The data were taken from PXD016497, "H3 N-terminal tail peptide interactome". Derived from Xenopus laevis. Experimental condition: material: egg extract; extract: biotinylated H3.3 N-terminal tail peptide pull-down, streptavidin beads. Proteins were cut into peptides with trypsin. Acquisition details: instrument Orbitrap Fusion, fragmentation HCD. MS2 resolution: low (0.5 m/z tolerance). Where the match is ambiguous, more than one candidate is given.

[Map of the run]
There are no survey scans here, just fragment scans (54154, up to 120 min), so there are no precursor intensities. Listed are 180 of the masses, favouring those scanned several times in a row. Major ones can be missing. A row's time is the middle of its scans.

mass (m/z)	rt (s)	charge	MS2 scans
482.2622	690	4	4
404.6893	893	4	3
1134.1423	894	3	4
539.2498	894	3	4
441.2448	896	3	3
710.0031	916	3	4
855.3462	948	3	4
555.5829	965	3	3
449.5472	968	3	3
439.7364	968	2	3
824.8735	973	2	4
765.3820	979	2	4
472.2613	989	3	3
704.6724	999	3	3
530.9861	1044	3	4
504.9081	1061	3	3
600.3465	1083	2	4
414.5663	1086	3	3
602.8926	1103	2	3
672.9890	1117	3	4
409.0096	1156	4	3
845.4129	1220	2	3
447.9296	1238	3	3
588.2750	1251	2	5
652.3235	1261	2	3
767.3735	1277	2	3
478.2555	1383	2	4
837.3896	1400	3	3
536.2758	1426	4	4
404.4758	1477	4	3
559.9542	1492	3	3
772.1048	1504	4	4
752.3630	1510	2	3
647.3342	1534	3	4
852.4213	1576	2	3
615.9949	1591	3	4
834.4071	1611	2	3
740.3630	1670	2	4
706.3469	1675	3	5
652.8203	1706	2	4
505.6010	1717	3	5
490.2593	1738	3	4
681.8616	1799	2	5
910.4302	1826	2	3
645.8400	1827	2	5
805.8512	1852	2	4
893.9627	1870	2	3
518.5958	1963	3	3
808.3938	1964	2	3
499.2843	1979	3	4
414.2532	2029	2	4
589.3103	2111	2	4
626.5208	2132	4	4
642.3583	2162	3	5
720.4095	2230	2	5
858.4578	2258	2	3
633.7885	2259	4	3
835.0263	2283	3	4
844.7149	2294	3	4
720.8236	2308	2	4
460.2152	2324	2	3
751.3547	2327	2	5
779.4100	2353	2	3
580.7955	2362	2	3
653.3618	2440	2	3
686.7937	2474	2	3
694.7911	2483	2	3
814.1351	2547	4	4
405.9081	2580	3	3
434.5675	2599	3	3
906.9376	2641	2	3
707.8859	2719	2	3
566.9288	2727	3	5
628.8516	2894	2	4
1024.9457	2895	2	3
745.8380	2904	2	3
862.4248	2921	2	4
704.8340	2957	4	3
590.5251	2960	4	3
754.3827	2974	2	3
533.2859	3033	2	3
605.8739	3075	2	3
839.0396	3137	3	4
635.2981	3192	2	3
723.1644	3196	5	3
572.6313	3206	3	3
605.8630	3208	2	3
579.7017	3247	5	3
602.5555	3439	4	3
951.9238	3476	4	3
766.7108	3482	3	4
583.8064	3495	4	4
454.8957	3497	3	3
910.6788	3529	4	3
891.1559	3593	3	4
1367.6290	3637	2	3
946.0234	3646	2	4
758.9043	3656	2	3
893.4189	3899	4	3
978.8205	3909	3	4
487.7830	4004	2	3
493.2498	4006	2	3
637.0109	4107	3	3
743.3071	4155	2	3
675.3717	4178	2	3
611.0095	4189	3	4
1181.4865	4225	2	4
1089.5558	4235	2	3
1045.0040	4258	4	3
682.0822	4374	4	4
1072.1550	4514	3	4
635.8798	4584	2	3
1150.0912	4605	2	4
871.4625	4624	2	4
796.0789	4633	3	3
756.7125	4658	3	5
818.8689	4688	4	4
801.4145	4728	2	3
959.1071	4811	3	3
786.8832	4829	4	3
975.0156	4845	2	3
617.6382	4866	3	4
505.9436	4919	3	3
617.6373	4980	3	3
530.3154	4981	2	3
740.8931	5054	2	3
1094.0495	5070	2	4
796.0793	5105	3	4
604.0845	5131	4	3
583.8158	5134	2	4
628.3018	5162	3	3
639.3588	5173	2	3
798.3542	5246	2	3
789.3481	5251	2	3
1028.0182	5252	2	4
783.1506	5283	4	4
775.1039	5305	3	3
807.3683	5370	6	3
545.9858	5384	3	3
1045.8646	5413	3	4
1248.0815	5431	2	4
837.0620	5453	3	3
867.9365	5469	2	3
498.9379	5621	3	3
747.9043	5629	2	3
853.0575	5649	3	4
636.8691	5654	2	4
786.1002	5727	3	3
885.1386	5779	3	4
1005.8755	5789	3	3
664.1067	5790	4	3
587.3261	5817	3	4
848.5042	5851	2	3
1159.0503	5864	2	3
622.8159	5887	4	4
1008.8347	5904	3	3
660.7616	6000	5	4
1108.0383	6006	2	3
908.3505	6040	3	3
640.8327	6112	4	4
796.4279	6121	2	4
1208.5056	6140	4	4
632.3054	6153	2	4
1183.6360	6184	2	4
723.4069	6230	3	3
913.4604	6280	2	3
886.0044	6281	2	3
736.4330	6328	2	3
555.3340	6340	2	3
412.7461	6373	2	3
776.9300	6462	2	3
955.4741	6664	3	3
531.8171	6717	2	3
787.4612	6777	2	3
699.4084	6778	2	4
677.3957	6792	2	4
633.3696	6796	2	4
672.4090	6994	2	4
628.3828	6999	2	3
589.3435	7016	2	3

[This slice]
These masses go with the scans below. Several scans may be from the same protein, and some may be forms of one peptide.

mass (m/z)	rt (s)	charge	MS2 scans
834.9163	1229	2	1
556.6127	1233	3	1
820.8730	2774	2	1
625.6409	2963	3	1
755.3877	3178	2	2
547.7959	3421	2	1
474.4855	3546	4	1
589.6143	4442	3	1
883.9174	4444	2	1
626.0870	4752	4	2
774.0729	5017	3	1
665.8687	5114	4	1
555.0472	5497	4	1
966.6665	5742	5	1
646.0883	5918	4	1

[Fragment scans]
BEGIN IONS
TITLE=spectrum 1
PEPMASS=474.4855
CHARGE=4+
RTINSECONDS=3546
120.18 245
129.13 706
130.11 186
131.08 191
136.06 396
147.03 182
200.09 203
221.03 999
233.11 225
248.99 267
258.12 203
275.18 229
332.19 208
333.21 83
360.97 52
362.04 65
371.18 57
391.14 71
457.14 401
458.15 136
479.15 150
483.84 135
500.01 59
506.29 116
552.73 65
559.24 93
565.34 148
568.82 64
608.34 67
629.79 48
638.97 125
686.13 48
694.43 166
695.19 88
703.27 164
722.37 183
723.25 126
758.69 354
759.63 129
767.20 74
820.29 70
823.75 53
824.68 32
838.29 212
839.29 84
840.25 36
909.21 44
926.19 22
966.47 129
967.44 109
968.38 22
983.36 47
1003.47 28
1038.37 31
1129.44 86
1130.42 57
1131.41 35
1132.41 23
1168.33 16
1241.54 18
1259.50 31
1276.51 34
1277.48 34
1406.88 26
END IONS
Identified fragments:
| m/z | ion |
|---|---|
| 120.18 | immonium F |
| 129.13 | y1-H2O |
| 136.06 | immonium Y |
| 147.03 | y1 |
| 221.03 | a2 |
| 248.99 | b2 |
| 258.12 | y2-NH3 |
| 275.18 | y2 |
| 332.19 | y3 |
| 479.15 | y4 |
| 483.84 | y8++ |
| 565.34 | y9++ |
| 608.34 | y5 |
| 629.79 | y10-H2O++ |
| 638.97 | y10++ |
| 694.43 | y11-H2O++ |
| 703.27 | y11++ |
| 723.25 | y6 |
| 758.69 | y12-H2O++ or y12-NH3++ |
| 767.20 | y12++ |
| 820.29 | y7-H2O |
| 823.75 | y13++ |
| 838.29 | y7 |
| 839.29 | y7 isotope |
| 966.47 | y8 |
| 1129.44 | y9 |
| 1130.42 | y9 isotope |
| 1276.51 | y10 |
| 1277.48 | y10 isotope |
Putative peptide: TFLQEFYKDDEFGKK
Conf.: secure, 99%
Protein: DNA replication licensing factor mcm7-B (mcm7-b, Q7ZXB1)

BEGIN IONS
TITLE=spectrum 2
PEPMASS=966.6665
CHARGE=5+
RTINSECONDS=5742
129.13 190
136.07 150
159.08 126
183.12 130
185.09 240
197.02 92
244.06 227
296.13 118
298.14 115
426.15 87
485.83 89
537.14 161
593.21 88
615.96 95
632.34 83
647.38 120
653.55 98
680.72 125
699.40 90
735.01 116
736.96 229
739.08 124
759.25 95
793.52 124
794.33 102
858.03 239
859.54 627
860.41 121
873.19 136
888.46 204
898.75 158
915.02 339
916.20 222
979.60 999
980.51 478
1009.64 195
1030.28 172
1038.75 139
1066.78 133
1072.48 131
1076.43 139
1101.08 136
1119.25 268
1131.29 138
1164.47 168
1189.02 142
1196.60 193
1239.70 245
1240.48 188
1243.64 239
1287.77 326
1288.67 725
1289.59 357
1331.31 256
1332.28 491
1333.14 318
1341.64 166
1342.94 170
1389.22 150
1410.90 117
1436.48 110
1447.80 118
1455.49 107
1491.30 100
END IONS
Identified fragments:
| m/z | ion |
|---|---|
| 159.08 | immonium W |
| 197.02 | b2 |
| 736.96 | b13++ |
| 759.25 | y5 |
| 793.52 | b14++ |
| 858.03 | b15++ |
| 859.54 | y20+++ |
| 888.46 | y21+++ |
| 915.02 | b16++ |
| 979.60 | b17++ |
| 1009.64 | y15++ |
| 1119.25 | b20-H2O++ |
| 1239.70 | y19++ |
| 1287.77 | y20++ |
| 1341.64 | b12-H2O |
| 1436.48 | y23++ |
Putative peptide: VPLLAHNDLRDDLIENEPISPSEEDNSGEERTWIWWHNFR
Conf.: probable, 90%
Protein: Protein arginine N-methyltransferase 5 (LOC495515, Q5U491)

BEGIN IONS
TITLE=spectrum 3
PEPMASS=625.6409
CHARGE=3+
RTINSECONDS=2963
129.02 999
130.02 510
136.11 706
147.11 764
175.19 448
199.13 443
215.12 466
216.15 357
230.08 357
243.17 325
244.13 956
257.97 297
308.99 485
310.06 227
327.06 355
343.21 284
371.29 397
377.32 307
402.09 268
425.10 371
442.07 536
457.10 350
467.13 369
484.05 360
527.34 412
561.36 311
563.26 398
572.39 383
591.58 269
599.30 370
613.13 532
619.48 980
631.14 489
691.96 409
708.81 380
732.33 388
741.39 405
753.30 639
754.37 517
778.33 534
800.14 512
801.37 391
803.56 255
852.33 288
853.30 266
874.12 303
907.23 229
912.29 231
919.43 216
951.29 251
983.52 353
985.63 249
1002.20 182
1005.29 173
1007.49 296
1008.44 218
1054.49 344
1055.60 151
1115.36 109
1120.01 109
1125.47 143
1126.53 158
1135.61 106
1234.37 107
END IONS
Identified fragments:
| m/z | ion |
|---|---|
| 129.02 | y1-H2O |
| 136.11 | immonium Y |
| 147.11 | y1 |
| 377.32 | y7++ |
| 563.26 | y11++ |
| 708.81 | y13++ |
| 753.30 | y7 |
| 852.33 | y8 |
| 874.12 | y16++ |
| 983.52 | y9 |
| 1054.49 | y10 |
| 1055.60 | y10 isotope |
| 1125.47 | y11 |
Putative peptide: QSQDYQAAMVHDGLAIK
Conf.: secure, 99%
Protein: Condensin complex subunit 3 (ncapg, Q9YHB5)

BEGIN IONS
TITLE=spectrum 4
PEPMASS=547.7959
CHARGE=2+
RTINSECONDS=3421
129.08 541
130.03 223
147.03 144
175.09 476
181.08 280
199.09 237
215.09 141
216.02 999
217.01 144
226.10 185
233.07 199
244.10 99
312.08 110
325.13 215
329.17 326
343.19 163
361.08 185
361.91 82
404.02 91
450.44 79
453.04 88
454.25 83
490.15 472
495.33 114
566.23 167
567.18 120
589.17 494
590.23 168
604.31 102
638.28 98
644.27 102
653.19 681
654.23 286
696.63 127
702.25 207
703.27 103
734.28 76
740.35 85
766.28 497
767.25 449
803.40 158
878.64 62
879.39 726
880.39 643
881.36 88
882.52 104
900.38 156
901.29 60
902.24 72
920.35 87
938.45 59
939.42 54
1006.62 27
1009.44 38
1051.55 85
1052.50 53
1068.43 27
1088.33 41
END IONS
Identified fragments:
| m/z | ion |
|---|---|
| 175.09 | y1 |
| 199.09 | b2-NH3 |
| 216.02 | b2 |
| 312.08 | b3-NH3 |
| 329.17 | b3 |
| 495.33 | y8-H2O++ |
| 566.23 | y4 |
| 653.19 | y5 |
| 654.23 | y5 isotope |
| 766.28 | y6 |
| 879.39 | y7 |
| 920.35 | b8 |
Putative peptide: SQLLSYIDR
Conf.: probable, 85%
Next best: other (outside chance, 15%)
Protein: DNA replication licensing factor mcm7-B (mcm7-b, Q7ZXB1) (or a close relative)

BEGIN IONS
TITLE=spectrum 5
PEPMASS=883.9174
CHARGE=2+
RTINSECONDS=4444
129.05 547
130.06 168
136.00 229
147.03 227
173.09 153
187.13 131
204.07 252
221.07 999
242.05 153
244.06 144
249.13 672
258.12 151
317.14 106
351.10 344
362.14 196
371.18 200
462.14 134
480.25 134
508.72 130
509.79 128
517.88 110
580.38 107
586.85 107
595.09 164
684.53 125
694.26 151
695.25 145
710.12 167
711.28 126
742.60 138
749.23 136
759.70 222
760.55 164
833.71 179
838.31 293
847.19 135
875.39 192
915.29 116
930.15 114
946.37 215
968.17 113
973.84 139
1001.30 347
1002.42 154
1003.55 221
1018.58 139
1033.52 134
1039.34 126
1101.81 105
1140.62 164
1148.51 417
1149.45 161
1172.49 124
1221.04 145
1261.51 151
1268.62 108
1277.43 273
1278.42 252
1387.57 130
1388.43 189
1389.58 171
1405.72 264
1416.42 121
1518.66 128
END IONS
Relative to scan 1, the neutral mass is about 128.09 Da lighter. Shared peaks include scan 1's b2 and y1. Moved by the same mass: that scan's y3 to 204.07 (y2 here), y4 to 351.10 (y3 here), y5 to 480.25 (y4 here), y6 to 595.09 (y5 here), y7 to 710.12 (y6 here).
Identified fragments:
| m/z | ion |
|---|---|
| 129.05 | y1-H2O |
| 136.00 | immonium Y |
| 147.03 | y1 |
| 204.07 | y2 |
| 221.07 | a2 |
| 249.13 | b2 |
| 351.10 | y3 |
| 362.14 | b3 |
| 462.14 | a4 or y4-H2O |
| 480.25 | y4 |
| 586.85 | b9++ |
| 595.09 | y5 |
| 710.12 | y6 |
| 749.23 | b6-NH3 |
| 759.70 | y12++ |
| 838.31 | y7 |
| 1001.30 | y8 |
| 1002.42 | y8 isotope |
| 1039.34 | b8-H2O |
| 1148.51 | y9 |
| 1149.45 | y9 isotope |
| 1172.49 | b9 |
| 1277.43 | y10 |
| 1278.42 | y10 isotope |
| 1387.57 | y11-H2O |
| 1388.43 | y11-NH3 or a11 |
| 1405.72 | y11 |
| 1416.42 | b11 |
| 1518.66 | y12 |
Putative peptide: TFLQEFYKDDEFGK
Conf.: secure, 99%
Protein: DNA replication licensing factor mcm7-B (mcm7-b, Q7ZXB1)

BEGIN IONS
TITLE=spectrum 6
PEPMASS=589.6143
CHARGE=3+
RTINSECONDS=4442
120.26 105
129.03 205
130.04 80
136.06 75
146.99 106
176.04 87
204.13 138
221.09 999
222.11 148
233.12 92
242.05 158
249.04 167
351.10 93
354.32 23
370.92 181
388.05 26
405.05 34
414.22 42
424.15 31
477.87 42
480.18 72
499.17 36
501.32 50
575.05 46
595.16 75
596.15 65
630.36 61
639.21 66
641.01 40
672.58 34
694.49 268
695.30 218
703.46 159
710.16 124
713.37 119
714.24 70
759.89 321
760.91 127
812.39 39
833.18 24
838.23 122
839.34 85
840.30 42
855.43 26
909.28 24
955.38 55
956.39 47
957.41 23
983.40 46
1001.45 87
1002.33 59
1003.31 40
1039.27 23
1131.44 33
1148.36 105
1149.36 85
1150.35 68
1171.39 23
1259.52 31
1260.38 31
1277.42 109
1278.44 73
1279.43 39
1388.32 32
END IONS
Same neutral mass as scan 5, in a different charge state and at about the same time. The peaks in common include scan 5's y4, y5, y6, y7, y8, y9, y10 and y12++.
Identified fragments:
| m/z | ion |
|---|---|
| 129.03 | y1-H2O |
| 136.06 | immonium Y |
| 146.99 | y1 |
| 176.04 | y3++ |
| 204.13 | y2 |
| 221.09 | a2 |
| 249.04 | b2 |
| 351.10 | y3 |
| 480.18 | y4 |
| 501.32 | y8++ |
| 595.16 | y5 |
| 630.36 | y10-H2O++ |
| 639.21 | y10++ |
| 703.46 | y11++ |
| 710.16 | y6 |
| 759.89 | y12++ |
| 838.23 | y7 |
| 839.34 | y7 isotope |
| 983.40 | y8-H2O |
| 1001.45 | y8 |
| 1002.33 | y8 isotope |
| 1131.44 | y9-NH3 |
| 1148.36 | y9 |
| 1149.36 | y9 isotope |
| 1277.42 | y10 |
| 1278.44 | y10 isotope |
Putative peptide: TFLQEFYKDDEFGK
Conf.: secure, 99%
Protein: DNA replication licensing factor mcm7-B (mcm7-b, Q7ZXB1)

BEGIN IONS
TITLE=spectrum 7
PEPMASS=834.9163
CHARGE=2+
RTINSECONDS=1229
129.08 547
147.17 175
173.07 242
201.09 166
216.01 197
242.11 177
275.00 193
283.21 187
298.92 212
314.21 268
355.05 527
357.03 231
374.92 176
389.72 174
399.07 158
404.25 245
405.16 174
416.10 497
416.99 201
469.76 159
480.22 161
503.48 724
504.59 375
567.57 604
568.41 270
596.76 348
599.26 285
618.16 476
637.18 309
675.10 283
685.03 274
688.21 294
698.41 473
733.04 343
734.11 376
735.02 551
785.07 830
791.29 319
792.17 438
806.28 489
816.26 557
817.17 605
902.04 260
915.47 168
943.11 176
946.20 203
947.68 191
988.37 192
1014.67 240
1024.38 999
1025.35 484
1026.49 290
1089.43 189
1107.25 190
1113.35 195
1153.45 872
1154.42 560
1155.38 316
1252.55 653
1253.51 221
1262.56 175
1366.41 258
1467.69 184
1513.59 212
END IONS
Identified fragments:
| m/z | ion |
|---|---|
| 129.08 | y1-H2O |
| 147.17 | y1 |
| 173.07 | a2 |
| 201.09 | b2 |
| 399.07 | b4-NH3 |
| 404.25 | y3 |
| 416.10 | b4 |
| 618.16 | y5 |
| 734.11 | y12++ |
| 785.07 | y13++ |
| 1024.38 | y8 |
| 1025.35 | y8 isotope |
| 1153.45 | y9 |
| 1154.42 | y9 isotope |
| 1252.55 | y10 |
| 1253.51 | y10 isotope |
| 1366.41 | y11 |
| 1467.69 | y12 |
Putative peptide: VTTNVEYQDDVRTK with an M+1 precursor
Conf.: secure, 99%
Protein: Borealin-2 (cdca9, Q4V7H8)

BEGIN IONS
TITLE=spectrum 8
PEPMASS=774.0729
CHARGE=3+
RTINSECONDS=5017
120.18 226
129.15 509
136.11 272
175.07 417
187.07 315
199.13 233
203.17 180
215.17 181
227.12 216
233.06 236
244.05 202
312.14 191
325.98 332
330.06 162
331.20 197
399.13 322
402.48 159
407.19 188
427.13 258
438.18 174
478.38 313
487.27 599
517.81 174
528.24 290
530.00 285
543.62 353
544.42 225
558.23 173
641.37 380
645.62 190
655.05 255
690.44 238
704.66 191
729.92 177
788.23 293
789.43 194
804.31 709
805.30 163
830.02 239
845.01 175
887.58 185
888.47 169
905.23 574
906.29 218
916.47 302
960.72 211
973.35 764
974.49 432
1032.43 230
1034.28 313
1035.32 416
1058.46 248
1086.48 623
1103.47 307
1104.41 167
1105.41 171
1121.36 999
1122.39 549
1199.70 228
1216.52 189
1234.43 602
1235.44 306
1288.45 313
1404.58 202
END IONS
Identified fragments:
| m/z | ion |
|---|---|
| 120.18 | immonium F |
| 136.11 | immonium Y |
| 175.07 | y1 |
| 312.14 | y2 |
| 399.13 | y3 |
| 487.27 | b9++ |
| 517.81 | y8++ |
| 528.24 | y4 |
| 543.62 | b10++ |
| 641.37 | y5 |
| 788.23 | b7 |
| 804.31 | y6 |
| 805.30 | y6 isotope |
| 905.23 | y7 |
| 906.29 | y7 isotope |
| 916.47 | b8 |
| 973.35 | b9 |
| 974.49 | b9 isotope |
| 1034.28 | y8 |
| 1086.48 | b10 |
| 1121.36 | y9 |
| 1122.39 | y9 isotope |
| 1199.70 | b11 |
| 1216.52 | y10-H2O |
| 1234.43 | y10 |
| 1235.44 | y10 isotope |
| 1404.58 | y12 |
Putative peptide: TGFRQVVQGLLSETYLESHR
Conf.: secure, 99%
Protein: DNA replication licensing factor mcm7-B (mcm7-b, Q7ZXB1)

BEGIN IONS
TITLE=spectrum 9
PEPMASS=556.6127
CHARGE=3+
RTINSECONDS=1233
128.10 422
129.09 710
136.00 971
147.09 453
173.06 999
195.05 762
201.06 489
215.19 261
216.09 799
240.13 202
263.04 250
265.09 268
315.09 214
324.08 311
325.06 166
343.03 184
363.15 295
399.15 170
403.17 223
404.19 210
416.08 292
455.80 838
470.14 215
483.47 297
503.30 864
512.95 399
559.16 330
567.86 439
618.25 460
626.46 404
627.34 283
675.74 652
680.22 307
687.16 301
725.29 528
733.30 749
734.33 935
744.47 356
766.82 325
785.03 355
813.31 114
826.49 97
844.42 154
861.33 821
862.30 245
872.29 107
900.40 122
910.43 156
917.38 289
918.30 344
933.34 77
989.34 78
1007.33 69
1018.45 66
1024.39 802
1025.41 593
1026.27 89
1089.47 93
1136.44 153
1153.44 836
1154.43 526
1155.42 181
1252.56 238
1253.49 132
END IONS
Identified fragments:
| m/z | ion |
|---|---|
| 129.09 | y1-H2O |
| 136.00 | immonium Y |
| 147.09 | y1 |
| 173.06 | a2 |
| 201.06 | b2 |
| 399.15 | b4-NH3 |
| 416.08 | b4 |
| 503.30 | y4 |
| 512.95 | y8++ |
| 618.25 | y5 |
| 733.30 | y6 |
| 734.33 | y12++ |
| 785.03 | y13++ |
| 861.33 | y7 |
| 862.30 | y7 isotope |
| 917.38 | b8-H2O |
| 1007.33 | y8-NH3 |
| 1024.39 | y8 |
| 1025.41 | y8 isotope |
| 1136.44 | y9-NH3 |
| 1153.44 | y9 |
| 1154.43 | y9 isotope |
| 1252.56 | y10 |
| 1253.49 | y10 isotope |
Putative peptide: VTTNVEYQDDVRTK
Conf.: secure, 99%
Protein: Borealin-2 (cdca9, Q4V7H8)

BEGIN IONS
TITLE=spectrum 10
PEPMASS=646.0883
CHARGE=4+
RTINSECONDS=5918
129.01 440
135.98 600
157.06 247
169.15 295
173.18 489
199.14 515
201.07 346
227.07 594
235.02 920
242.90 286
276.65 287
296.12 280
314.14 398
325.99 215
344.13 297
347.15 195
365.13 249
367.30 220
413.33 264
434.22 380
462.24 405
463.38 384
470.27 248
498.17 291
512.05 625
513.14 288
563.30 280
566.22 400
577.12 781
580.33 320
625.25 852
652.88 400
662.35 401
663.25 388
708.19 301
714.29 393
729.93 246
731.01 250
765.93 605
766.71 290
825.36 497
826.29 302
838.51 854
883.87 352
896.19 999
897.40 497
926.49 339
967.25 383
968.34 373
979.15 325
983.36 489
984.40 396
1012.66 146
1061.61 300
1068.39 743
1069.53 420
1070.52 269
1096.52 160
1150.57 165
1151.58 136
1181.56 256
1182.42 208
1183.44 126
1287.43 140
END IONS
Identified fragments:
| m/z | ion |
|---|---|
| 129.01 | y1-H2O |
| 135.98 | immonium Y |
| 325.99 | b3-H2O |
| 344.13 | b3 |
| 413.33 | y6++ |
| 434.22 | y3 |
| 512.05 | b5 |
| 513.14 | b5 isotope |
| 563.30 | y4 |
| 625.25 | b6 |
| 652.88 | y17+++ |
| 662.35 | y5 |
| 714.29 | y19+++ |
| 765.93 | y13++ |
| 825.36 | y6 |
| 826.29 | y6 isotope |
| 896.19 | y7 |
| 967.25 | y8 |
| 979.15 | y17++ |
| 1068.39 | y9 |
| 1069.53 | y9 isotope |
| 1181.56 | y10 |
| 1182.42 | y10 isotope |
Putative peptide: SKQPAIPESLADYLTAAYVEMRK
Conf.: secure, 99%
Protein: DNA replication licensing factor mcm7-B (mcm7-b, Q7ZXB1)

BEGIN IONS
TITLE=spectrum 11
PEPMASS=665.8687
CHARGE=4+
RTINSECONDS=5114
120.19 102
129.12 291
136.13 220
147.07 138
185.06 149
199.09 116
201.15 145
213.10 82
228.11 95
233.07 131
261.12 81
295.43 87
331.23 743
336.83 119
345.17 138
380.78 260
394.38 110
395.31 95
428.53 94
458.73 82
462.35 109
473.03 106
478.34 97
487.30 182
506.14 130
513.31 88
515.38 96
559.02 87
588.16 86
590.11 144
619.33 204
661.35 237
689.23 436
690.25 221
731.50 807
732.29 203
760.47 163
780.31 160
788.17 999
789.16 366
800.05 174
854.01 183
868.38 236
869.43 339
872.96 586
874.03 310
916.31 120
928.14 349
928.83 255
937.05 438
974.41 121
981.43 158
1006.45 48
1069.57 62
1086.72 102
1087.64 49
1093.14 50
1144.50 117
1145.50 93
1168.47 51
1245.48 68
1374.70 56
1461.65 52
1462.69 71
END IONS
Against scan 8, the neutral mass is about 340.25 Da heavier. The peaks in common include that scan's b8 and b9++. Shifted by that mass: scan 8's y1 to 515.38 (y4 here), y4 to 868.38 (y7 here), y5 to 981.43 (y8 here), y6 to 1144.50 (y9 here), y7 to 1245.48 (y10 here).
Identified fragments:
| m/z | ion |
|---|---|
| 120.19 | immonium F |
| 136.13 | immonium Y |
| 147.07 | y1 |
| 228.11 | y2-H2O |
| 295.43 | b5++ |
| 345.17 | b6++ |
| 458.73 | b8++ |
| 487.30 | b9++ |
| 515.38 | y4 |
| 590.11 | b5 |
| 689.23 | b6 |
| 690.25 | b6 isotope |
| 731.50 | y12++ |
| 788.17 | y13++ or b7 |
| 854.01 | y22+++ |
| 868.38 | y7 |
| 872.96 | y15++ |
| 916.31 | b8 |
| 928.14 | y16-H2O++ |
| 937.05 | y16++ |
| 981.43 | y8 |
| 1069.57 | b10-NH3 |
| 1144.50 | y9 |
| 1145.50 | y9 isotope |
| 1245.48 | y10 |
| 1374.70 | y11 |
| 1461.65 | y12 |
Putative peptide: TGFRQVVQGLLSETYLESHRLVK
Conf.: secure, 99%
Protein: DNA replication licensing factor mcm7-B (mcm7-b, Q7ZXB1)

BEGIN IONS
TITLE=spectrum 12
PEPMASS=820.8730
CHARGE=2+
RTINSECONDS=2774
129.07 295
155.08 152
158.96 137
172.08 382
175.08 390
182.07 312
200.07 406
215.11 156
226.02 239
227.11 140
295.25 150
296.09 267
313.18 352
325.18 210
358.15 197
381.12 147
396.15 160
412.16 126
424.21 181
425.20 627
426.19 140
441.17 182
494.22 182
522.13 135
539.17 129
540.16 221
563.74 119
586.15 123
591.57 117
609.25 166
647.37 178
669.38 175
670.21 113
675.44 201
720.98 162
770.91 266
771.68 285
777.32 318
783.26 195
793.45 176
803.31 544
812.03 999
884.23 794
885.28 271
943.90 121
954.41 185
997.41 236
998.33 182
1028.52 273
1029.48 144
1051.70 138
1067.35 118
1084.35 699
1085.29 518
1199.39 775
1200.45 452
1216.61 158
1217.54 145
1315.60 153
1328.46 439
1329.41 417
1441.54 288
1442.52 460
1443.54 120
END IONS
Identified fragments:
| m/z | ion |
|---|---|
| 172.08 | a2 |
| 175.08 | y1 |
| 182.07 | b2-H2O |
| 200.07 | b2 |
| 296.09 | b3-NH3 |
| 313.18 | b3 |
| 424.21 | b4-H2O |
| 425.20 | y3 |
| 426.19 | y3 isotope |
| 522.13 | y4-H2O |
| 539.17 | b5-H2O |
| 540.16 | y4 or b5-NH3 |
| 783.26 | y6 |
| 812.03 | p-H2O++ |
| 884.23 | y7 |
| 885.28 | y7 isotope |
| 954.41 | b9-H2O |
| 997.41 | y8 |
| 998.33 | y8 isotope |
| 1067.35 | y9-NH3 |
| 1084.35 | y9 |
| 1085.29 | y9 isotope |
| 1199.39 | y10 |
| 1200.45 | y10 isotope |
| 1328.46 | y11 |
| 1329.41 | y11 isotope |
| 1441.54 | y12 |
Putative peptide: QALEDSLTNEDYSR
Conf.: secure, 99%
Protein: Condensin complex subunit 3 (ncapg, Q9YHB5)

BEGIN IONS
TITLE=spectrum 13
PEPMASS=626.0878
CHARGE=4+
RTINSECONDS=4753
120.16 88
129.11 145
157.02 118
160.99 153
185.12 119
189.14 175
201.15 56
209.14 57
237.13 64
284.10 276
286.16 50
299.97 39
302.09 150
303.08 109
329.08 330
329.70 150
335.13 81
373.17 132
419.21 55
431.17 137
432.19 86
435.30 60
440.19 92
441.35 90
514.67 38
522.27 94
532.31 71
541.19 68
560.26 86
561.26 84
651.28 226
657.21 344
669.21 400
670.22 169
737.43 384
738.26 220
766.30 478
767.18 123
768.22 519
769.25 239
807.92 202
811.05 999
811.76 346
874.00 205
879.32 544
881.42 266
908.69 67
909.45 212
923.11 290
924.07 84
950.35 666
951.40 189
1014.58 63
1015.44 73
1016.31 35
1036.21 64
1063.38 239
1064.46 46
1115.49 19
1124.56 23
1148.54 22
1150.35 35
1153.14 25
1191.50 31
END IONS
Identified fragments:
| m/z | ion |
|---|---|
| 120.16 | immonium F |
| 157.02 | y1-H2O |
| 286.16 | y3-NH3 |
| 329.08 | y6++ |
| 335.13 | b6++ |
| 431.17 | y4 |
| 514.67 | b9++ |
| 541.19 | y14+++ |
| 560.26 | y5 |
| 651.28 | b6-H2O |
| 657.21 | y6 |
| 669.21 | b6 |
| 670.22 | b6 isotope |
| 737.43 | y13++ |
| 768.22 | b7 |
| 769.25 | b7 isotope |
| 807.92 | b14++ |
| 811.05 | y14++ |
| 881.42 | b8 |
| 923.11 | b16++ |
| 1036.21 | b18++ |
| 1115.49 | b10 |
| 1191.50 | y21-H2O++ |
Putative peptide: TQRPADVIFSTIREMVPEKGAR
Conf.: secure, 99%
Protein: DNA replication licensing factor mcm7-B (mcm7-b, Q7ZXB1) (or a close relative)

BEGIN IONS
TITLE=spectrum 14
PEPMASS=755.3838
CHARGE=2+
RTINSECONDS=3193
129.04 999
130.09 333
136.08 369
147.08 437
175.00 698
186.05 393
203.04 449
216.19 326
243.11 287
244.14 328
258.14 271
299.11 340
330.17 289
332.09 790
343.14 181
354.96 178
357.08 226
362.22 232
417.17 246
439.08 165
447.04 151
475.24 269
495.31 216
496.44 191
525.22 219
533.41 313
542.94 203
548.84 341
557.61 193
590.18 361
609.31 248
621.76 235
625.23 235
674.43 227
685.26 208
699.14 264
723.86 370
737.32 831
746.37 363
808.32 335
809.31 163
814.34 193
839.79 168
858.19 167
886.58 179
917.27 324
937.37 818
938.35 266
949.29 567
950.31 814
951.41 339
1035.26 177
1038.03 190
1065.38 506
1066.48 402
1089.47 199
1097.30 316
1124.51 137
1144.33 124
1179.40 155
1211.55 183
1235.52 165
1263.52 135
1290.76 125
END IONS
Identified fragments:
| m/z | ion |
|---|---|
| 129.04 | y1-H2O |
| 147.08 | y1 |
| 175.00 | a2 |
| 203.04 | b2 |
| 258.14 | y2-NH3 |
| 332.09 | b3 |
| 362.22 | y3 |
| 417.17 | a4 |
| 475.24 | y4 |
| 533.41 | y9++ |
| 590.18 | y5 |
| 685.26 | b6-NH3 |
| 737.32 | y6 |
| 746.37 | p-H2O++ |
| 808.32 | y7 |
| 809.31 | y7 isotope |
| 937.37 | y8 |
| 938.35 | y8 isotope |
| 1065.38 | y9 |
| 1066.48 | y9 isotope |
| 1235.52 | b11 |
Putative peptide: AMEIKEAFDLSQK
Conf.: secure, 99%
Protein: Condensin complex subunit 3 (ncapg, Q9YHB5)

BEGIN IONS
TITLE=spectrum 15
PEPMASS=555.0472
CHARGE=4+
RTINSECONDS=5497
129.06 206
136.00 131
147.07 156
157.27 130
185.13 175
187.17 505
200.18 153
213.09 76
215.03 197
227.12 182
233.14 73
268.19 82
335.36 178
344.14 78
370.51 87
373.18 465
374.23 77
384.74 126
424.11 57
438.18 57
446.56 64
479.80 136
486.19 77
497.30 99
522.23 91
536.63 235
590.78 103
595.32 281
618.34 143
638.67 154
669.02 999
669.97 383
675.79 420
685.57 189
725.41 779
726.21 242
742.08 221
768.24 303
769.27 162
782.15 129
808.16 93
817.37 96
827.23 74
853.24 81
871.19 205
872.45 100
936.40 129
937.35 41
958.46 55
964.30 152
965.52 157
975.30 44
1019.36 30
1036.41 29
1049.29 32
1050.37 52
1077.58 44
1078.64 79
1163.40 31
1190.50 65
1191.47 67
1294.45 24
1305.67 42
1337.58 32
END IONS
Relative to scan 13, this peptide measures about 284.16 Da lighter. The peaks in common include scan 13's b6++, b7, b14++ and b18++. Moved by the same mass, divided by the ion's charge: scan 13's y4 to 147.07 (y1 here), y6 to 373.18 (y3 here), y6++ to 187.17 (y3++ here), y13++ to 595.32 (y10++ here), y14++ to 669.02 (y11++ here).
Identified fragments:
| m/z | ion |
|---|---|
| 129.06 | y1-H2O |
| 147.07 | y1 |
| 187.17 | y3++ |
| 213.09 | b2-NH3 |
| 335.36 | b6++ |
| 373.18 | y3 |
| 374.23 | y3 isotope |
| 384.74 | b7++ |
| 595.32 | y10++ |
| 669.02 | y11++ |
| 725.41 | y12++ |
| 768.24 | b7 |
| 769.27 | b7 isotope |
| 808.16 | b14++ |
| 1036.41 | b18++ |
Putative peptide: TQRPADVIFSTIREMVPEK
Conf.: probable, 90%
Protein: DNA replication licensing factor mcm7-B (mcm7-b, Q7ZXB1) (or a close relative)

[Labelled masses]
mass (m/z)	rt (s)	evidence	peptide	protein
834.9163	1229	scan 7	VTTNVEYQDDVRTK with an M+1 precursor	cdca9
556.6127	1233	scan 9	VTTNVEYQDDVRTK	cdca9
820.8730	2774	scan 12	QALEDSLTNEDYSR	ncapg
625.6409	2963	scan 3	QSQDYQAAMVHDGLAIK	ncapg
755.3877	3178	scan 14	AMEIKEAFDLSQK	ncapg
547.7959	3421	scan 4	SQLLSYIDR	mcm7-b (or a close relative)
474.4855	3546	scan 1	TFLQEFYKDDEFGKK	mcm7-b
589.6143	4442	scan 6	TFLQEFYKDDEFGK	mcm7-b
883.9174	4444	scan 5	TFLQEFYKDDEFGK	mcm7-b
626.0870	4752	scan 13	TQRPADVIFSTIREMVPEKGAR	mcm7-b (or a close relative)
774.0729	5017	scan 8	TGFRQVVQGLLSETYLESHR	mcm7-b
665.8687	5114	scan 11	TGFRQVVQGLLSETYLESHRLVK	mcm7-b
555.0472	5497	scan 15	TQRPADVIFSTIREMVPEK	mcm7-b (or a close relative)
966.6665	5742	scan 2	VPLLAHNDLRDDLIENEPISPSEEDNSGEERTWIWWHNFR	Protein arginine N-methyltransferase 5 (Q5U491)
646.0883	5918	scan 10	SKQPAIPESLADYLTAAYVEMRK	mcm7-b

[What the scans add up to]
- Scans 1, 4, 5, 6, 8, 10, 11, 13 and 15: 8 peptides of DNA replication licensing factor mcm7-B (mcm7-b, Q7ZXB1). These scans cover residues 14-28, 282-304, 387-395, 567-589 and 653-674 of its 720 residues. 3 of the peptides could also come from a close relative.
- Scans 3, 12 and 14: 3 peptides of Condensin complex subunit 3 (ncapg, Q9YHB5). These scans cover residues 7-19, 505-518 and 833-849 of its 1034 residues.